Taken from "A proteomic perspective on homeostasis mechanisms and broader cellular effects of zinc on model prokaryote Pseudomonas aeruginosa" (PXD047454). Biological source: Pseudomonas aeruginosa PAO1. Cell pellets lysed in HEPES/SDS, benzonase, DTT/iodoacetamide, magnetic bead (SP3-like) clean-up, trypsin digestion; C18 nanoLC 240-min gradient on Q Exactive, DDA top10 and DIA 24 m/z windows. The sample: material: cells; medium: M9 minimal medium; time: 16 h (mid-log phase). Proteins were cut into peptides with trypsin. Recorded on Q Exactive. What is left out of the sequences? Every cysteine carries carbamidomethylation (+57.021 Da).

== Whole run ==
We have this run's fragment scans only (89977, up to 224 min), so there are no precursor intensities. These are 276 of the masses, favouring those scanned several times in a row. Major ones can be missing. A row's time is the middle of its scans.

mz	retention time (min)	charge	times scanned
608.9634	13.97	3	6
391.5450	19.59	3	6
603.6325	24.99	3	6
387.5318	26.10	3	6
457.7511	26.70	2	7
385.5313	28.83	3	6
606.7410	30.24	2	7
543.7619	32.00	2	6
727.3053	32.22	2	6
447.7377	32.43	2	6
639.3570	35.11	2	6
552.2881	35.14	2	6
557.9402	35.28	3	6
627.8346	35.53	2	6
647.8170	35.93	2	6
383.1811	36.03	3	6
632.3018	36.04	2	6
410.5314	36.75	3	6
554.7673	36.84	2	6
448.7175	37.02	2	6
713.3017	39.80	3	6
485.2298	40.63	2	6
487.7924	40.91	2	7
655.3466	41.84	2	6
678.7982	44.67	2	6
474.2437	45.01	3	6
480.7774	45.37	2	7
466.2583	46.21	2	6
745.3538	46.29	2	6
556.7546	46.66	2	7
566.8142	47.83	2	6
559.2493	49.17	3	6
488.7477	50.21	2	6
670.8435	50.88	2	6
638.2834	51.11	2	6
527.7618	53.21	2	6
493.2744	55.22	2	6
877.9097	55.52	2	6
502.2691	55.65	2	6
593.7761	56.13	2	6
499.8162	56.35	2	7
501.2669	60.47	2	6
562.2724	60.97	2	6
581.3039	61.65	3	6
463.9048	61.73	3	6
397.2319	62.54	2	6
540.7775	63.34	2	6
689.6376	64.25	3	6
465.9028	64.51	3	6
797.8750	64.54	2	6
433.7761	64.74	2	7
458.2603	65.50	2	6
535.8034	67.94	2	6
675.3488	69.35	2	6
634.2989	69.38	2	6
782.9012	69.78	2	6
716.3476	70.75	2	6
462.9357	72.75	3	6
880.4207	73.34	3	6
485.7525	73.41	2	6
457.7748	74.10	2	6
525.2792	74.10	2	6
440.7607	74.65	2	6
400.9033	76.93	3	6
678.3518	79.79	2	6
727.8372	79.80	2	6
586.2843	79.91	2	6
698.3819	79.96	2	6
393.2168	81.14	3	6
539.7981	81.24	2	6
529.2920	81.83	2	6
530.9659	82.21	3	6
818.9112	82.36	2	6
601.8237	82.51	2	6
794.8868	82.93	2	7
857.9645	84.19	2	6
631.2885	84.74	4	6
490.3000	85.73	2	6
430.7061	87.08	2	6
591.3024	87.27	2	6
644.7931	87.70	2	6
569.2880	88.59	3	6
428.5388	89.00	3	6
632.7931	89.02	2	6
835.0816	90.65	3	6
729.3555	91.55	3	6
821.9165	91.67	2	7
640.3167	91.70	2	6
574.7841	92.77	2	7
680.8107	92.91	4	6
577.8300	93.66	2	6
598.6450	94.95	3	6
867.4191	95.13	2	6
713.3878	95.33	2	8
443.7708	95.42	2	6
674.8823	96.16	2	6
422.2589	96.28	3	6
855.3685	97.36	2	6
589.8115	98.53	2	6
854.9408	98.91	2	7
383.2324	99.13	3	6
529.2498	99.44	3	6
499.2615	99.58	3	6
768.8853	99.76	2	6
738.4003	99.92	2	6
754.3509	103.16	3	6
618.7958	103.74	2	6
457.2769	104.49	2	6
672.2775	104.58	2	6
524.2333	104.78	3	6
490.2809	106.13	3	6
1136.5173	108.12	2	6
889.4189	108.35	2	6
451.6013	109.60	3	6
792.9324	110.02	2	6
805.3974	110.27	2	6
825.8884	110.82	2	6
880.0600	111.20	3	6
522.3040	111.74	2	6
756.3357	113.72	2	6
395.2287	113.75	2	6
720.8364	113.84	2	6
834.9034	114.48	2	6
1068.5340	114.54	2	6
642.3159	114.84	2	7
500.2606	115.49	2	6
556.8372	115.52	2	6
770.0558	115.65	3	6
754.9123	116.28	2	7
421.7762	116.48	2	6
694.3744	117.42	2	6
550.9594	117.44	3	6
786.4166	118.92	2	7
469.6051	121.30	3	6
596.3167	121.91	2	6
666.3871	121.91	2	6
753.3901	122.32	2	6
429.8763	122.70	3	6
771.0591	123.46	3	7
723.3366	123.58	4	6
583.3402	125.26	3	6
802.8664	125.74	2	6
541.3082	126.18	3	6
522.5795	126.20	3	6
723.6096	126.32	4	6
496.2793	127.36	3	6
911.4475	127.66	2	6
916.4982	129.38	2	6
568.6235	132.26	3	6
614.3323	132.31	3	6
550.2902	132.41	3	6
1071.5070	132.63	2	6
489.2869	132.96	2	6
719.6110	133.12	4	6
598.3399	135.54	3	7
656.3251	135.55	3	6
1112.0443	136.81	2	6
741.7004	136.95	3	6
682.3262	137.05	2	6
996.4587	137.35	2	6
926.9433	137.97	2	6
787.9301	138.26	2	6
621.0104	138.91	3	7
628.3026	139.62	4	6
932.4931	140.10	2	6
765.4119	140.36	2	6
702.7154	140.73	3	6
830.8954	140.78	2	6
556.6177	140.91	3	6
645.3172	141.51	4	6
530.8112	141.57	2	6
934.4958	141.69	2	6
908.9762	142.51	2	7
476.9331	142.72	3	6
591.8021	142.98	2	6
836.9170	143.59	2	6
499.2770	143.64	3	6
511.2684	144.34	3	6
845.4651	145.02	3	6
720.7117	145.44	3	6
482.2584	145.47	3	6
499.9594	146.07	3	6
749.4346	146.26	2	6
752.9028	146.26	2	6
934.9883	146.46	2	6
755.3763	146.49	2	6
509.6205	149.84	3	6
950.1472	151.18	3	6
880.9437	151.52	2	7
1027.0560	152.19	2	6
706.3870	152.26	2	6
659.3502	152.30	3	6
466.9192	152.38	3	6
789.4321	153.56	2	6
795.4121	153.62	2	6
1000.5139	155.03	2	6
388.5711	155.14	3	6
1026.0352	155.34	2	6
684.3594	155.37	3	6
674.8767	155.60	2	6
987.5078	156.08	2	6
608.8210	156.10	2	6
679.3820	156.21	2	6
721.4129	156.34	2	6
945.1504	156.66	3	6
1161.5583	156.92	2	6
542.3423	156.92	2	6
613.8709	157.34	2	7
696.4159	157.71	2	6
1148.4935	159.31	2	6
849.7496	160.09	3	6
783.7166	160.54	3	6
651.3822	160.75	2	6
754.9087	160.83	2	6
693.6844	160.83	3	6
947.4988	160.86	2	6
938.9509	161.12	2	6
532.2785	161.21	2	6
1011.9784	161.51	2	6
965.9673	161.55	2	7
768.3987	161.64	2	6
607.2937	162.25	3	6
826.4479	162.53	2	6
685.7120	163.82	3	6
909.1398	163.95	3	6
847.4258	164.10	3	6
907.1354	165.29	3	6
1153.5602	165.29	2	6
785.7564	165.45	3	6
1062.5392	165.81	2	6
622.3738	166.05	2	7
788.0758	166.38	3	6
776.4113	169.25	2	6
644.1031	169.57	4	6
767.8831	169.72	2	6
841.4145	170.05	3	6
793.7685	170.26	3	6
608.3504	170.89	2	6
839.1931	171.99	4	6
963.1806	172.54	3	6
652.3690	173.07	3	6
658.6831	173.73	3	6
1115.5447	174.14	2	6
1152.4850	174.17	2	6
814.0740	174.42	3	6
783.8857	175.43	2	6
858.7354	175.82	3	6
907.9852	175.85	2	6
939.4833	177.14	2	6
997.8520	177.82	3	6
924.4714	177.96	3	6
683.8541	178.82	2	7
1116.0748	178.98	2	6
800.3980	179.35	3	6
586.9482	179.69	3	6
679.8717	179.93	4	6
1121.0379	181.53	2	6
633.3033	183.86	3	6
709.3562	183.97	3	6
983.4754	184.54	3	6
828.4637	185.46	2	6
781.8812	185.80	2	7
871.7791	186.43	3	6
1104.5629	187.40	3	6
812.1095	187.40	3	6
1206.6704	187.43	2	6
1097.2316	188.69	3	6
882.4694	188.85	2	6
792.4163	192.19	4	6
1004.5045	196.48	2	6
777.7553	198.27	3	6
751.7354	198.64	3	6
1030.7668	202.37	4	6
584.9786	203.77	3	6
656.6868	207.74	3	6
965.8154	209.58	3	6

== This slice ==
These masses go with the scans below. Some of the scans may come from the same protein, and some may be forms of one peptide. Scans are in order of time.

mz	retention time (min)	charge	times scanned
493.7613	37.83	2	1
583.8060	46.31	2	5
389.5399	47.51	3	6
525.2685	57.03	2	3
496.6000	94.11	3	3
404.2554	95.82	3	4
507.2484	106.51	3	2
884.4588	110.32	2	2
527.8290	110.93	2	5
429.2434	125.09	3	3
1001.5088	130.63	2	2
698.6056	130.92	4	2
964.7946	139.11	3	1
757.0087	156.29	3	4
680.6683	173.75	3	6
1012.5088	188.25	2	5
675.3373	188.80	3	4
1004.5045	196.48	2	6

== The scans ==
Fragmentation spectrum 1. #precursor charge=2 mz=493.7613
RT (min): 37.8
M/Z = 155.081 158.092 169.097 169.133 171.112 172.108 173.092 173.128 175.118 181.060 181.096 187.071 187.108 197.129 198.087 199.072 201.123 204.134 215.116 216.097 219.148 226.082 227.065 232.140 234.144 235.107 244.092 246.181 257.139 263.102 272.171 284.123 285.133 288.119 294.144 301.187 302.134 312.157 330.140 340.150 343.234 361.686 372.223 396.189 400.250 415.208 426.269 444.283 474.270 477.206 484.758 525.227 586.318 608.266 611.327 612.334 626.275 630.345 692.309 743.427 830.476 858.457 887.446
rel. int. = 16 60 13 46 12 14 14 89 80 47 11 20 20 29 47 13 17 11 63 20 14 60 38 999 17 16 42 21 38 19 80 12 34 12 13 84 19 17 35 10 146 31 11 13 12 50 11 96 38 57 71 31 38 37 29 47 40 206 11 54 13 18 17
Potential peptides:
#1 QDIGETPVK [confident, 99%]
Fragment matches:
m/z 630.35: y6
m/z 343.23: y3
m/z 444.28: y4
m/z 484.76: precursor-H2O++
m/z 226.08: b2-H2O
m/z 743.43: y7
m/z 612.33: y6-H2O
m/z 244.09: b2
m/z 626.28: b6-H2O
m/z 227.07: b2-NH3
m/z 525.23: b5-H2O
m/z 246.18: y2
m/z 216.10: a2
m/z 858.46: y8
m/z 396.19: b4-H2O
m/z 288.12: internal-GET
m/z 372.22: y7++
m/z 426.27: y4-H2O
m/z 340.15: b3-NH3

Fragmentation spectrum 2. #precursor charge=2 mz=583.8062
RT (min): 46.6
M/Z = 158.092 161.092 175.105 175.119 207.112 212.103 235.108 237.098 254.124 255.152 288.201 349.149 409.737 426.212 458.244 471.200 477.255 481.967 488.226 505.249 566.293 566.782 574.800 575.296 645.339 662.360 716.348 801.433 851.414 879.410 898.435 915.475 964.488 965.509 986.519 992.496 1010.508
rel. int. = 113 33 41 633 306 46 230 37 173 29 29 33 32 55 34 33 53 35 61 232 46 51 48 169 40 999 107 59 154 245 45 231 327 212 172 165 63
Potential peptides:
#1 YANRPGGYLR [confident, 99%]
Fragment matches:
m/z 662.36: y6
m/z 175.12: y1
m/z 207.11: a2
m/z 879.41: b8
m/z 505.25: b4
m/z 915.48: y8-NH3
m/z 235.11: b2
m/z 986.52: y9-NH3
m/z 575.30: precursor-NH3++
m/z 992.50: b9
m/z 851.41: a8
m/z 158.09: y1-NH3
m/z 716.35: b7
m/z 488.23: b4-NH3
m/z 801.43: y7-NH3
m/z 477.26: a4
m/z 574.80: precursor-H2O++
m/z 212.10: internal-PGG
m/z 645.34: y6-NH3
m/z 458.24: y8-NH3++
m/z 349.15: b3
m/z 409.74: y7++
m/z 288.20: y2

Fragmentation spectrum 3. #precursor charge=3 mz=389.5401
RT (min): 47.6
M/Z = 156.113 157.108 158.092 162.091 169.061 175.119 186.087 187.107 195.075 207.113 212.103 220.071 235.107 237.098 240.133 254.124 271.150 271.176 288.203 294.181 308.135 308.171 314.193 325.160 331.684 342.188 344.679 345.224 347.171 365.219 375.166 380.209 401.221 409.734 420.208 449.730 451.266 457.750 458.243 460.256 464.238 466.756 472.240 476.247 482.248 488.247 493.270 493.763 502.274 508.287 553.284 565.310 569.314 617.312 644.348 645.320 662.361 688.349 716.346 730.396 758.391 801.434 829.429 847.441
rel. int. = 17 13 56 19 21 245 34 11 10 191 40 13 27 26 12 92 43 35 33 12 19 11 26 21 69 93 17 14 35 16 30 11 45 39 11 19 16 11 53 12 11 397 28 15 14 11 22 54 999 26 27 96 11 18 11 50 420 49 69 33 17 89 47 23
The same neutral mass as scan 2, at another charge. The peaks in common include that scan's b2, b7, y1, y2, y6 and y7++.
Potential peptides:
#1 YANRPGGYLR [confident, 99%]
Fragment matches:
m/z 502.27: y9++
m/z 662.36: y6
m/z 466.76: y8++
m/z 175.12: y1
m/z 207.11: a2
m/z 565.31: y5
m/z 342.19: internal-ANR
m/z 801.43: y7-NH3
m/z 716.35: b7
m/z 331.68: y6++
m/z 158.09: y1-NH3
m/z 493.76: y9-NH3++
m/z 458.24: y8-NH3++
m/z 688.35: a7
m/z 401.22: y7-NH3++
m/z 271.15: internal-NR
m/z 212.10: internal-PGG
m/z 409.73: y7++
m/z 271.18: y2-NH3
m/z 186.09: internal-AN
m/z 288.20: y2
m/z 375.17: internal-PGGY
m/z 235.11: b2
m/z 508.29: y4
m/z 451.27: y3
m/z 157.11: y1-H2O
m/z 488.25: internal-PGGYL

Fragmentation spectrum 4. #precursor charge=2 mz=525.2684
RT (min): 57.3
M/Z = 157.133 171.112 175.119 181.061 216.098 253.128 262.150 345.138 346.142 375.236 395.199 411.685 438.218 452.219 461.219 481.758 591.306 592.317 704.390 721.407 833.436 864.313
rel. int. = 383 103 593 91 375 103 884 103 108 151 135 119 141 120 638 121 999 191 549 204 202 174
Potential peptides:
#1 TNEISEISR via the M+1 peak [probable, 90%]
Fragment matches:
m/z 591.31: y5
m/z 262.15: y2
m/z 175.12: y1
m/z 704.39: y6
m/z 216.10: b2
m/z 833.44: y7
m/z 375.24: y3
m/z 345.14: b3

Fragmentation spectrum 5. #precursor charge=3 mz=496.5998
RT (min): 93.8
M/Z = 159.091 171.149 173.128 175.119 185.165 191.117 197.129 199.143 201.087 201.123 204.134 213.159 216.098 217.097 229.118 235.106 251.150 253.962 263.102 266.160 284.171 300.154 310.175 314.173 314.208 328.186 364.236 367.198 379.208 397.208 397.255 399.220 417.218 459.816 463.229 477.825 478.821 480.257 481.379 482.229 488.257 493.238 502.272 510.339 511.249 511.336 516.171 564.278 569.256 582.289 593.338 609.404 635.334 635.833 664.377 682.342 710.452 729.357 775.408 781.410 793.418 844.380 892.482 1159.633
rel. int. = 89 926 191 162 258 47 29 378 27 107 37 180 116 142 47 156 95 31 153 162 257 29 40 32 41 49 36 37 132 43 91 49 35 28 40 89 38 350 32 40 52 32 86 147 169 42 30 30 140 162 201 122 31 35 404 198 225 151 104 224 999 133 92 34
Potential peptides:
#1 LSQDNGYTVLLHK [probable, 90%]
Fragment matches:
m/z 284.17: y2
m/z 710.45: y6
m/z 173.13: a2
m/z 266.16: y2-H2O
m/z 510.34: y4
m/z 609.40: y5
m/z 201.12: b2
m/z 397.26: y3
m/z 635.83: y11-H2O++ M+1
m/z 635.33: y11-H2O++
Probable co-eluting peptide: VVEAITGFR/2 at m/z 496.28, with y1 175.12, b2 199.14, b3 328.19, y3 379.21, b4 399.22, y4 480.26, y5 593.34, y6 664.38, y7 793.42, y8 892.48

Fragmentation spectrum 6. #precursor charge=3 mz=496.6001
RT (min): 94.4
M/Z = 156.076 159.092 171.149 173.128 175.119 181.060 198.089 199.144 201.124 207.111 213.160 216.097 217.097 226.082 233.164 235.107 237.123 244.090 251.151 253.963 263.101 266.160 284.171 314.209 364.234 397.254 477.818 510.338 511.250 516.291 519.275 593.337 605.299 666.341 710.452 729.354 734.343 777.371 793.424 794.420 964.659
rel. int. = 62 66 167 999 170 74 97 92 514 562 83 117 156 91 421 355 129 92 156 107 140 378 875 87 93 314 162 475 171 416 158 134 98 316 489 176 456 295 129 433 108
The same precursor as scan 5. Shared peaks include scan 5's b2, y2, y3, y4 and y6.
Potential peptides:
#1 LSQDNGYTVLLHK [probable, 90%]
Fragment matches:
m/z 173.13: a2
m/z 284.17: y2
m/z 201.12: b2
m/z 710.45: y6
m/z 510.34: y4
m/z 266.16: y2-H2O
m/z 397.25: y3
m/z 364.23: internal-LLH

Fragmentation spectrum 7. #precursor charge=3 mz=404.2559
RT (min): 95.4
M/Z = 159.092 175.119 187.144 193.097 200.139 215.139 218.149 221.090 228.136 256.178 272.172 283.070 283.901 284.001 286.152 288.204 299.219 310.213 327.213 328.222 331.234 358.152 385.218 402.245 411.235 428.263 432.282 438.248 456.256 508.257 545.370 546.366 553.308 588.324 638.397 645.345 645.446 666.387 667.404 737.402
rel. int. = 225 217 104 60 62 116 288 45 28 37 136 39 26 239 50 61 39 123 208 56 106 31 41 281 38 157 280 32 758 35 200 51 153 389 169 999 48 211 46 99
Potential peptides:
#1 RVAEPLITLAK [confident, 99%]
Fragment matches:
m/z 456.26: b4
m/z 218.15: y2
m/z 432.28: y4
m/z 666.39: b6
m/z 327.21: b3
m/z 545.37: y5
m/z 638.40: a6
m/z 428.26: a4
m/z 553.31: b5
m/z 310.21: internal-LIT-H2O
m/z 331.23: y3
m/z 200.14: y2-H2O
m/z 328.22: internal-LIT
m/z 299.22: a3
m/z 256.18: b2
m/z 438.25: b4-H2O

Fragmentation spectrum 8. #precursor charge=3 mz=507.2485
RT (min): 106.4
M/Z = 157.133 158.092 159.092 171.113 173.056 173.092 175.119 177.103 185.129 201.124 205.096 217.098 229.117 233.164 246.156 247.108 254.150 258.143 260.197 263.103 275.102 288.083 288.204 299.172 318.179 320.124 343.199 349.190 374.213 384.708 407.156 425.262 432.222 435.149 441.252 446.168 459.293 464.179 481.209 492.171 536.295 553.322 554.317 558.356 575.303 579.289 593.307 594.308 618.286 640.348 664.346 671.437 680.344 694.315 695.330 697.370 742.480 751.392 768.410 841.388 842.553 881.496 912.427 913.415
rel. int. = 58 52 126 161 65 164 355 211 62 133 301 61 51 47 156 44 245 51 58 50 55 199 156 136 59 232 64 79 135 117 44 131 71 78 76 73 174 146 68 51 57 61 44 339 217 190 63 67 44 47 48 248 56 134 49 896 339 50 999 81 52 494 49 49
Potential peptides:
#1 FGDDGFLAGSQHIR [confident, 99%]
Fragment matches:
m/z 768.41: y7
m/z 697.37: y6
m/z 881.50: y8
m/z 175.12: y1
m/z 205.10: b2
m/z 320.12: b3
m/z 177.10: a2
m/z 288.08: internal-GDD
m/z 288.20: y2
m/z 464.18: a5
m/z 425.26: y3
m/z 384.71: y7++
m/z 349.19: y6++
m/z 435.15: b4
m/z 441.25: y8++
m/z 173.06: internal-GD
m/z 185.13: internal-LA
m/z 553.32: y4
m/z 318.18: internal-GFL
m/z 157.13: internal-LA-CO
m/z 536.30: y4-NH3
m/z 680.34: y6-NH3
m/z 158.09: y1-NH3
m/z 492.17: b5
m/z 751.39: y7-NH3
m/z 640.35: y5
m/z 407.16: a4

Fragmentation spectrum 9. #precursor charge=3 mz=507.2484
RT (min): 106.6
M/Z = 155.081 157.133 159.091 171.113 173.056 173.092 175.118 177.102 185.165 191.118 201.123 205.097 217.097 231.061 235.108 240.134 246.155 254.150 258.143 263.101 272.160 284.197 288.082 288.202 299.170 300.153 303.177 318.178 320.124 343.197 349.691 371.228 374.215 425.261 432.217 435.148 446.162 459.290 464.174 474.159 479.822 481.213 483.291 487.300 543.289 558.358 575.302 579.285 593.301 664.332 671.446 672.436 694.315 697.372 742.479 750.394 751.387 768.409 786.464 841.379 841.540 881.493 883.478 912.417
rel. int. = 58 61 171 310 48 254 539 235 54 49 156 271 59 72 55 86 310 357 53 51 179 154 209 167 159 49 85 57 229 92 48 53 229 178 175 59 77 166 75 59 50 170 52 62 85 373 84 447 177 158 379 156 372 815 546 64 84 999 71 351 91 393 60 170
The same precursor as scan 8 and at about the same time. The peaks in common include scan 8's b3, b4, y1, y2, y3, y6, y7 and y8.
Potential peptides:
#1 FGDDGFLAGSQHIR [confident, 99%]
Fragment matches:
m/z 768.41: y7
m/z 697.37: y6
m/z 175.12: y1
m/z 881.49: y8
m/z 205.10: b2
m/z 177.10: a2
m/z 320.12: b3
m/z 288.08: internal-GDD
m/z 425.26: y3
m/z 288.20: y2
m/z 543.29: y10++
m/z 751.39: y7-NH3
m/z 750.39: y7-H2O
m/z 474.16: b5-H2O
m/z 435.15: b4
m/z 318.18: internal-GFL

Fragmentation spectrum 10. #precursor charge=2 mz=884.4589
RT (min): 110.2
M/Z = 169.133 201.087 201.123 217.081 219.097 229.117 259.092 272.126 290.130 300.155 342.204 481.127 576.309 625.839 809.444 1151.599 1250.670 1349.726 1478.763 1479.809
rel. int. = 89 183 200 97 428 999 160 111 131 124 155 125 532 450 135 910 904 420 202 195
Potential peptides:
#1 VELVDRPVGGEVVEAAE [confident, 99%]
Fragment matches:
m/z 229.12: b2
m/z 1151.60: b11
m/z 1250.67: b12
m/z 576.31: b11++
m/z 625.84: b12++
m/z 219.10: y2
m/z 1349.73: b13
m/z 1478.76: b14
m/z 201.12: a2
m/z 201.09: y2-H2O
m/z 342.20: b3
m/z 809.44: b7
m/z 290.13: y3
m/z 300.16: internal-VEA
m/z 272.13: y3-H2O

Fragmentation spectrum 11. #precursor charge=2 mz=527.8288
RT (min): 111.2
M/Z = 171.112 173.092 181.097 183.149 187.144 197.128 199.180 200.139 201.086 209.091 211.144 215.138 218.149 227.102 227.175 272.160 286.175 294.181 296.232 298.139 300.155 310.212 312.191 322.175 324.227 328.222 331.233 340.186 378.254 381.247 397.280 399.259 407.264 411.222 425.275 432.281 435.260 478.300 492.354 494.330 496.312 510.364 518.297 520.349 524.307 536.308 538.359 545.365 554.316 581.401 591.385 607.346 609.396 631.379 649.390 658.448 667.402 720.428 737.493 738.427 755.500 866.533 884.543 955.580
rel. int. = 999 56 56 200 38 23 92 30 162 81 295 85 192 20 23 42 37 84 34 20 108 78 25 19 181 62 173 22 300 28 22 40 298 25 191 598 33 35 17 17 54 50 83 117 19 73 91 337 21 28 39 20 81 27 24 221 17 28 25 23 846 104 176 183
Compared with scan 7, this peptide measures about 156.10 Da lighter. Shared peaks include scan 7's y2, y3, y4 and y5. Shifted by that mass: scan 7's b3 to 171.11 (b2 here), b4 to 300.16 (b3 here).
Potential peptides:
#1 VAEPLITLAK [confident, 99%]
Fragment matches:
m/z 171.11: b2
m/z 755.50: y7
m/z 432.28: y4
m/z 545.37: y5
m/z 378.25: y7++
m/z 211.14: internal-PL
m/z 658.45: y6
m/z 183.15: internal-PL-CO
m/z 218.15: y2
m/z 425.28: internal-PLIT
m/z 955.58: y9
m/z 324.23: internal-PLI
m/z 884.54: y8
m/z 331.23: y3
m/z 201.09: internal-AE
m/z 300.16: b3
m/z 866.53: y8-H2O
m/z 199.18: internal-LI-CO
m/z 538.36: internal-PLITL
m/z 215.14: internal-IT
m/z 609.40: internal-PLITLA
m/z 209.09: internal-EP-H2O
m/z 310.21: internal-LIT-H2O
m/z 328.22: internal-LIT
m/z 173.09: internal-AE-CO
m/z 272.16: a3
m/z 399.26: internal-ITLA
m/z 187.14: internal-IT-CO
m/z 286.18: internal-TLA
m/z 200.14: y2-H2O
m/z 737.49: y7-H2O
m/z 411.22: internal-AEPL
m/z 227.18: internal-LI
m/z 197.13: internal-IT-H2O
m/z 340.19: internal-EPL
m/z 298.14: internal-AEP
m/z 227.10: internal-EP
m/z 322.18: internal-EPL-H2O

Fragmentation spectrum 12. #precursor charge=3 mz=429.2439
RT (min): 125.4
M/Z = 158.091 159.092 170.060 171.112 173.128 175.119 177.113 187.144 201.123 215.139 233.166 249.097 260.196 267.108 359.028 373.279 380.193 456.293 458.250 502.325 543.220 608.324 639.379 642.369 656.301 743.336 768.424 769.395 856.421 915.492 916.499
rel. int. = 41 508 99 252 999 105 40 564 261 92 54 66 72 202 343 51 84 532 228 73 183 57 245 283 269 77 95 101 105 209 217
Potential peptides:
#1 AVSLFEHELIK [confident, 99%]
Fragment matches:
m/z 187.14: y3++
m/z 171.11: b2
m/z 639.38: y5
m/z 458.25: y7++
m/z 916.50: y7 M+1
m/z 915.49: y7
m/z 543.22: internal-FEHE
m/z 768.42: y6
m/z 380.19: internal-HEL
m/z 502.33: y4
m/z 260.20: y2
m/z 373.28: y3

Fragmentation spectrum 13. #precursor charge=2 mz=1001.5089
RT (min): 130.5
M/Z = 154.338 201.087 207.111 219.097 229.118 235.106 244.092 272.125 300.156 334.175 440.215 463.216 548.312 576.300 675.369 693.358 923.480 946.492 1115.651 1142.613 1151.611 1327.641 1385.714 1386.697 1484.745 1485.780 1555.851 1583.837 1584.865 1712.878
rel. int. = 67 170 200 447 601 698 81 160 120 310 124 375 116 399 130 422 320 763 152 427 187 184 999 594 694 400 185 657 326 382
Relative to scan 10, this peptide measures about 234.10 Da heavier. Recurring here: scan 10's y2. Moved by the same mass, divided by the ion's charge: that scan's b2 to 463.22 (b4 here), b3 to 576.30 (b5 here), b11++ to 693.36 (b13++ here), b13 to 1583.84 (b15 here), b14 to 1712.88 (b16 here).
Potential peptides:
#1 AYVELVDRPVGGEVVEAAE [confident, 99%]
Fragment matches:
m/z 946.49: b8
m/z 235.11: b2
m/z 1583.84: b15
m/z 229.12: internal-VE
m/z 219.10: y2
m/z 1142.61: b10
m/z 693.36: b13++
m/z 576.30: b5
m/z 1712.88: b16
m/z 463.22: b4
m/z 334.18: b3
m/z 207.11: a2
m/z 1327.64: y13
m/z 201.09: y2-H2O
m/z 272.13: y3-H2O
m/z 675.37: b6
m/z 440.22: internal-PVGGE
m/z 300.16: internal-VEA
m/z 244.09: internal-GGE

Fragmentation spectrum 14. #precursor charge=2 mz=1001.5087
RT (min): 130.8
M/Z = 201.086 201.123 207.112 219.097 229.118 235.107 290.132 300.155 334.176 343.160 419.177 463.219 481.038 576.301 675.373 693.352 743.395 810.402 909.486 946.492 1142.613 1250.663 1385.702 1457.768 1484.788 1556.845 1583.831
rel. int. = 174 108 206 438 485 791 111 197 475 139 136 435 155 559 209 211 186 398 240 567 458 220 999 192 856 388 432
Same precursor as scan 13 and at about the same time. Shared peaks include scan 13's b4, b5, b6, b8, b10, b13++, b15 and y2.
Potential peptides:
#1 AYVELVDRPVGGEVVEAAE [confident, 99%]
Fragment matches:
m/z 1385.70: b13
m/z 1484.79: b14
m/z 235.11: b2
m/z 946.49: b8
m/z 576.30: b5
m/z 229.12: internal-VE
m/z 334.18: b3
m/z 1142.61: b10
m/z 219.10: y2
m/z 463.22: b4
m/z 1583.83: b15
m/z 693.35: b13++
m/z 675.37: b6
m/z 207.11: a2
m/z 300.16: internal-VEA
m/z 201.09: y2-H2O
m/z 343.16: internal-VGGE
m/z 419.18: y4
m/z 290.13: y3
m/z 201.12: internal-VE-CO

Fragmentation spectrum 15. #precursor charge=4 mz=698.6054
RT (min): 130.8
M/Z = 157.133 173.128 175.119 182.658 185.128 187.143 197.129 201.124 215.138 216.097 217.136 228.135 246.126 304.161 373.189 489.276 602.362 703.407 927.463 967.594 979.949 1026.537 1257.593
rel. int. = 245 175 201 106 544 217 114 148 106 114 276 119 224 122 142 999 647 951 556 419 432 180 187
Potential peptides:
#1 IALSEGQEQDHHFPVEGTLTLSQVR [possible, 60%]
Fragment matches:
m/z 489.28: y4
m/z 703.41: y6
m/z 602.36: y5
m/z 185.13: b2
m/z 979.95: b18-NH3++
m/z 157.13: a2
m/z 187.14: internal-TL-CO
m/z 175.12: y1
m/z 173.13: internal-LS-CO
m/z 201.12: internal-LS
m/z 228.14: internal-QV
m/z 216.10: internal-SQ
m/z 197.13: internal-PV
m/z 215.14: internal-TL

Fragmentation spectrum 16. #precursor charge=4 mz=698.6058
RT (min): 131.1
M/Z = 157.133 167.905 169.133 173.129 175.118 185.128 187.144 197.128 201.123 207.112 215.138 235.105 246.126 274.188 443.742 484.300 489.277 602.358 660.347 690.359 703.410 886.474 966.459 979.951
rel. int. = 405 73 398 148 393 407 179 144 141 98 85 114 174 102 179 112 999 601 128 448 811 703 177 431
Potential peptides:
#1 IALSEGQEQDHHFPVEGTLTLSQVR [probable, 90%]
Fragment matches:
m/z 489.28: y4
m/z 703.41: y6
m/z 602.36: y5
m/z 979.95: b18-NH3++
m/z 185.13: b2
m/z 157.13: a2
m/z 169.13: internal-PV-CO
m/z 175.12: y1
m/z 187.14: internal-TL-CO
m/z 173.13: internal-LS-CO
m/z 197.13: internal-PV
m/z 201.12: internal-LS
m/z 274.19: y2
m/z 215.14: internal-TL

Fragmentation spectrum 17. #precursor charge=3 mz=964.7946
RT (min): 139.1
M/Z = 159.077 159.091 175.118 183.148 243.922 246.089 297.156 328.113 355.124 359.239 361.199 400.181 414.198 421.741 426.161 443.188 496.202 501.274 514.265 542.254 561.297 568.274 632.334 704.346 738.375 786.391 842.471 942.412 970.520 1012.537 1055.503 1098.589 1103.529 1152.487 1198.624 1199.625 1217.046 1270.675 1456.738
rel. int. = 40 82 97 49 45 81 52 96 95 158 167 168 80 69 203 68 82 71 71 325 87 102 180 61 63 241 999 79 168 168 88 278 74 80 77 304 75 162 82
Potential peptides:
#1 QAGDAVPSSQPAPDDWATGAQPLASDALR [probable, 90%]
Fragment matches:
m/z 842.47: y8
m/z 542.25: b6
m/z 1199.63: y12
m/z 1098.59: y11
m/z 786.39: y15++
m/z 426.16: b5-NH3
m/z 632.33: y6
m/z 970.52: y9
m/z 400.18: internal-PSSQ
m/z 1270.68: y13
m/z 359.24: y3
m/z 568.27: internal-PSSQPA
m/z 175.12: y1
m/z 328.11: internal-PDD
m/z 355.12: b4-NH3
m/z 561.30: y5
m/z 159.09: W immonium
m/z 1456.74: y14
m/z 496.20: internal-PAPDD
m/z 421.74: y8++
m/z 443.19: b5
m/z 297.16: internal-QPA
m/z 159.08: internal-TG

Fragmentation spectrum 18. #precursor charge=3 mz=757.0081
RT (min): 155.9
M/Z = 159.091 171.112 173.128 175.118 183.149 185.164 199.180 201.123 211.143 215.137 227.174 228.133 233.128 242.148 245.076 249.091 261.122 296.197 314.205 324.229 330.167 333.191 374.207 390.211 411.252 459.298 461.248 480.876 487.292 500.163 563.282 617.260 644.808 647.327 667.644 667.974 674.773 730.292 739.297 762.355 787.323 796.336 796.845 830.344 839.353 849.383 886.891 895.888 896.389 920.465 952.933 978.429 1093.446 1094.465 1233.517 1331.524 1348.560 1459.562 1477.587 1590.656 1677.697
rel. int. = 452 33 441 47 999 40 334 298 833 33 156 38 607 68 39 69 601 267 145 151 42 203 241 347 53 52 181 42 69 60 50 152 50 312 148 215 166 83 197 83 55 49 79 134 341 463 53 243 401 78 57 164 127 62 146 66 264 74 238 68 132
Potential peptides: no reliable match

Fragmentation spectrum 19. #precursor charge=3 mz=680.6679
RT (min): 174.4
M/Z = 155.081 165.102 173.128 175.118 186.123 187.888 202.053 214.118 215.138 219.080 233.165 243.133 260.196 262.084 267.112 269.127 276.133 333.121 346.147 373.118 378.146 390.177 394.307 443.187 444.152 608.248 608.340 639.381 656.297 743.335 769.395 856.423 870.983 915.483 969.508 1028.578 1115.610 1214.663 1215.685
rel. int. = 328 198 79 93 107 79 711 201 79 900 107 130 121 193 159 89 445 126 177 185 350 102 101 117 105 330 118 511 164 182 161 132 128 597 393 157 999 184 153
Relative to scan 12, the neutral mass is about 754.27 Da heavier. Shared peaks include that scan's y2, y5 and y7.
Potential peptides:
#1 AM[Oxidation]FQNM[Oxidation]AVSLFEHELIK [confident, 99%]
Fragment matches:
m/z 1115.61: y9
m/z 219.08: b2
m/z 915.48: y7
m/z 639.38: y5
m/z 276.13: internal-FQ
m/z 608.25: b5
m/z 155.08: b2-CH4SO
m/z 262.08: internal-NM[Oxidation]
m/z 1214.66: y10
m/z 1028.58: y8
m/z 243.13: internal-EL
m/z 333.12: internal-NM[Oxidation]A
m/z 260.20: y2
m/z 390.18: internal-FQN
m/z 215.14: internal-EL-CO

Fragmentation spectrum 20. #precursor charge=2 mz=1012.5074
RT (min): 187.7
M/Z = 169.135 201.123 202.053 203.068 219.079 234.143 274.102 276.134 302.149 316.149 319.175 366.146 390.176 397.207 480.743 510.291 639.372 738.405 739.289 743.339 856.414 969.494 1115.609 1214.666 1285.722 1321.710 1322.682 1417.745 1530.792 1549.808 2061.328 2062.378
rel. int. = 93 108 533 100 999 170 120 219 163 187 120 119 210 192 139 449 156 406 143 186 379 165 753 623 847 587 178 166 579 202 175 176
Relative to scan 19, the neutral mass is about 15.98 Da lighter. The peaks in common include that scan's b2, y5, y9 and y10.
Potential peptides:
#1 AM[Oxidation]FQNMAVSLFEHELIK [probable, 90%]
Fragment matches:
m/z 219.08: b2
m/z 1285.72: y11
m/z 1115.61: y9
m/z 1214.67: y10
m/z 1530.79: y13
m/z 276.13: internal-FQ
m/z 390.18: internal-FQN
m/z 302.15: b3-CH4SO
m/z 639.37: y5
m/z 739.29: b6
m/z 366.15: b3
m/z 201.12: internal-SL
Probable co-eluting peptide: SDLSADINENLIVELYSK/2 at m/z 1012.02, with y2 234.14, b3 316.15, y3 397.21, y4 510.29, y6 738.41, y13 1549.81

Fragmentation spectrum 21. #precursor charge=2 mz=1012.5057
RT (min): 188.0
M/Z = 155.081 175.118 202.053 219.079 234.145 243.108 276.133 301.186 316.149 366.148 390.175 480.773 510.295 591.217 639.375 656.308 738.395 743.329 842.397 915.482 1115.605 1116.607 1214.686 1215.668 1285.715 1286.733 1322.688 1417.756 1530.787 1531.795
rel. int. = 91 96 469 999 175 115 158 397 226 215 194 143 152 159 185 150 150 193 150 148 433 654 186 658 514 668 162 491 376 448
Same precursor as scan 20 and at about the same time. Shared peaks include that scan's b2, b3, y5, y9, y10, y11 and y13.
Potential peptides:
#1 AM[Oxidation]FQNMAVSLFEHELIK [confident, 99%]
Fragment matches:
m/z 219.08: b2
m/z 1285.72: y11
m/z 1531.80: y13 M+1
m/z 1115.61: y9
m/z 1530.79: y13
m/z 366.15: b3
m/z 390.18: internal-FQN
m/z 1214.69: y10
m/z 639.38: y5
m/z 591.22: b5-NH3
m/z 915.48: y7
m/z 155.08: b2-CH4SO

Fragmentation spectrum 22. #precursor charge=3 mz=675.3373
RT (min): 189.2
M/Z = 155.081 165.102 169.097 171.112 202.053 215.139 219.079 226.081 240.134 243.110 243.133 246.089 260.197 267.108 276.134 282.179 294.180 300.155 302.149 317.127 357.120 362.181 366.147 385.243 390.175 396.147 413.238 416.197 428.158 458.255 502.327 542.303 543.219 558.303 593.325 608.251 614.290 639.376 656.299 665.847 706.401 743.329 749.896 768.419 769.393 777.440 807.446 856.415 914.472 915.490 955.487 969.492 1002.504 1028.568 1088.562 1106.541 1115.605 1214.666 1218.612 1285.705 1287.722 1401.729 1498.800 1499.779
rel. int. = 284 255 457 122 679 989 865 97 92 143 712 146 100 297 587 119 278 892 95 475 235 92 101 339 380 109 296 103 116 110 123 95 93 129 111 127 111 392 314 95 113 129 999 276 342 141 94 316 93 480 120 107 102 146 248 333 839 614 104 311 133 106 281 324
Same neutral mass as scan 21, at another charge. Recurring here: that scan's b2, b3, y5, y7, y9, y10 and y11.
Potential peptides:
#1 AM[Oxidation]FQNMAVSLFEHELIK [confident, 99%]
Fragment matches:
m/z 219.08: b2
m/z 1115.61: y9
m/z 1214.67: y10
m/z 915.49: y7
m/z 317.13: internal-NMA
m/z 639.38: y5
m/z 390.18: internal-FQN
m/z 1285.71: y11
m/z 155.08: b2-CH4SO
m/z 768.42: y6
m/z 1028.57: y8
m/z 558.30: y9++
m/z 608.25: b5
m/z 502.33: y4
m/z 458.26: y7++
m/z 396.15: internal-EHE
m/z 416.20: internal-NMAV
m/z 366.15: b3
m/z 260.20: y2
m/z 302.15: b3-CH4SO
m/z 543.22: internal-FEHE
Probable co-eluting peptide: LEGIIPALESSHALAEVFK/3 at m/z 675.37, with b2 243.13, y2 294.18, b3 300.16, b4 413.24, y5 593.33, y10 1088.56, y13 1401.73

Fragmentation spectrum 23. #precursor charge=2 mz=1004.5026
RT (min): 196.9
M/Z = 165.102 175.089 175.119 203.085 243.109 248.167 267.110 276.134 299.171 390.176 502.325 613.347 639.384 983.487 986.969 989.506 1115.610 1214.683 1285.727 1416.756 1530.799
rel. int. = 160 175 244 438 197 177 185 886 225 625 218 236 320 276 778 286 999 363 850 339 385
Compared with scan 22, the neutral mass is about 16.00 Da lighter. Recurring here: scan 22's y4, y5, y9, y10 and y11. Shifted by that mass: that scan's b2 to 203.09.
Potential peptides:
#1 AMFQNMAVSLFEHELIK [confident, 99%]
Fragment matches:
m/z 1115.61: y9
m/z 276.13: internal-FQ
m/z 1285.73: y11
m/z 390.18: internal-FQN
m/z 203.09: b2
m/z 1530.80: y13
m/z 1214.68: y10
m/z 1416.76: y12
m/z 639.38: y5
m/z 502.33: y4
m/z 243.11: internal-QN
m/z 267.11: internal-EH
m/z 175.09: a2

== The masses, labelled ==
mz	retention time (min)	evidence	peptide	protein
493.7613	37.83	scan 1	QDIGETPVK	P-type Zn(2+) transporter (A0A3M5E370)
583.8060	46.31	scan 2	YANRPGGYLR	rplQ
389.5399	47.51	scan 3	YANRPGGYLR	rplQ
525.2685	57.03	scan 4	TNEISEISR via the M+1 peak	dnaB
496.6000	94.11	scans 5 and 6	LSQDNGYTVLLHK	P-type Zn(2+) transporter (A0A3M5E370)
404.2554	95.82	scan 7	RVAEPLITLAK	rplQ
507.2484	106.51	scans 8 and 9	FGDDGFLAGSQHIR	P-type Zn(2+) transporter (A0A3M5E370)
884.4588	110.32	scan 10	VELVDRPVGGEVVEAAE	rplQ
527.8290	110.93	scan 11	VAEPLITLAK	rplQ
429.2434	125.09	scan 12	AVSLFEHELIK	rplQ
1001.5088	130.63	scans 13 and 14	AYVELVDRPVGGEVVEAAE	rplQ
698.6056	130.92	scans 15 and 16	IALSEGQEQDHHFPVEGTLTLSQVR	P-type Zn(2+) transporter (A0A3M5E370)
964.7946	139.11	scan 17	QAGDAVPSSQPAPDDWATGAQPLASDALR	P-type Zn(2+) transporter (A0A3M5E370)
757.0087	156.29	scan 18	unknown	-
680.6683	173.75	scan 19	AM[Oxidation]FQNM[Oxidation]AVSLFEHELIK	rplQ
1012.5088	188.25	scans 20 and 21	AM[Oxidation]FQNMAVSLFEHELIK	rplQ
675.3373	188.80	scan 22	AM[Oxidation]FQNMAVSLFEHELIK	rplQ
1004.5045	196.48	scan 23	AMFQNMAVSLFEHELIK	rplQ

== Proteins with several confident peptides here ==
- Scans 1, 5, 6, 8, 9, 16 and 17: 5 peptides of P-type Zn(2+) transporter (ALP65_00296, A0A3M5E370). These scans cover residues 33-61, 72-84, 88-121 and 134-147 of its 492 residues. Scan 15 may belong here too.
- Scans 2, 3, 7, 10, 11, 12, 13, 14, 19, 20, 21, 22 and 23: 7 peptides of Large ribosomal subunit protein bL17 (rplQ, O52761). These scans cover residues 19-35, 46-56, 87-96 and 111-129 of its 129 residues.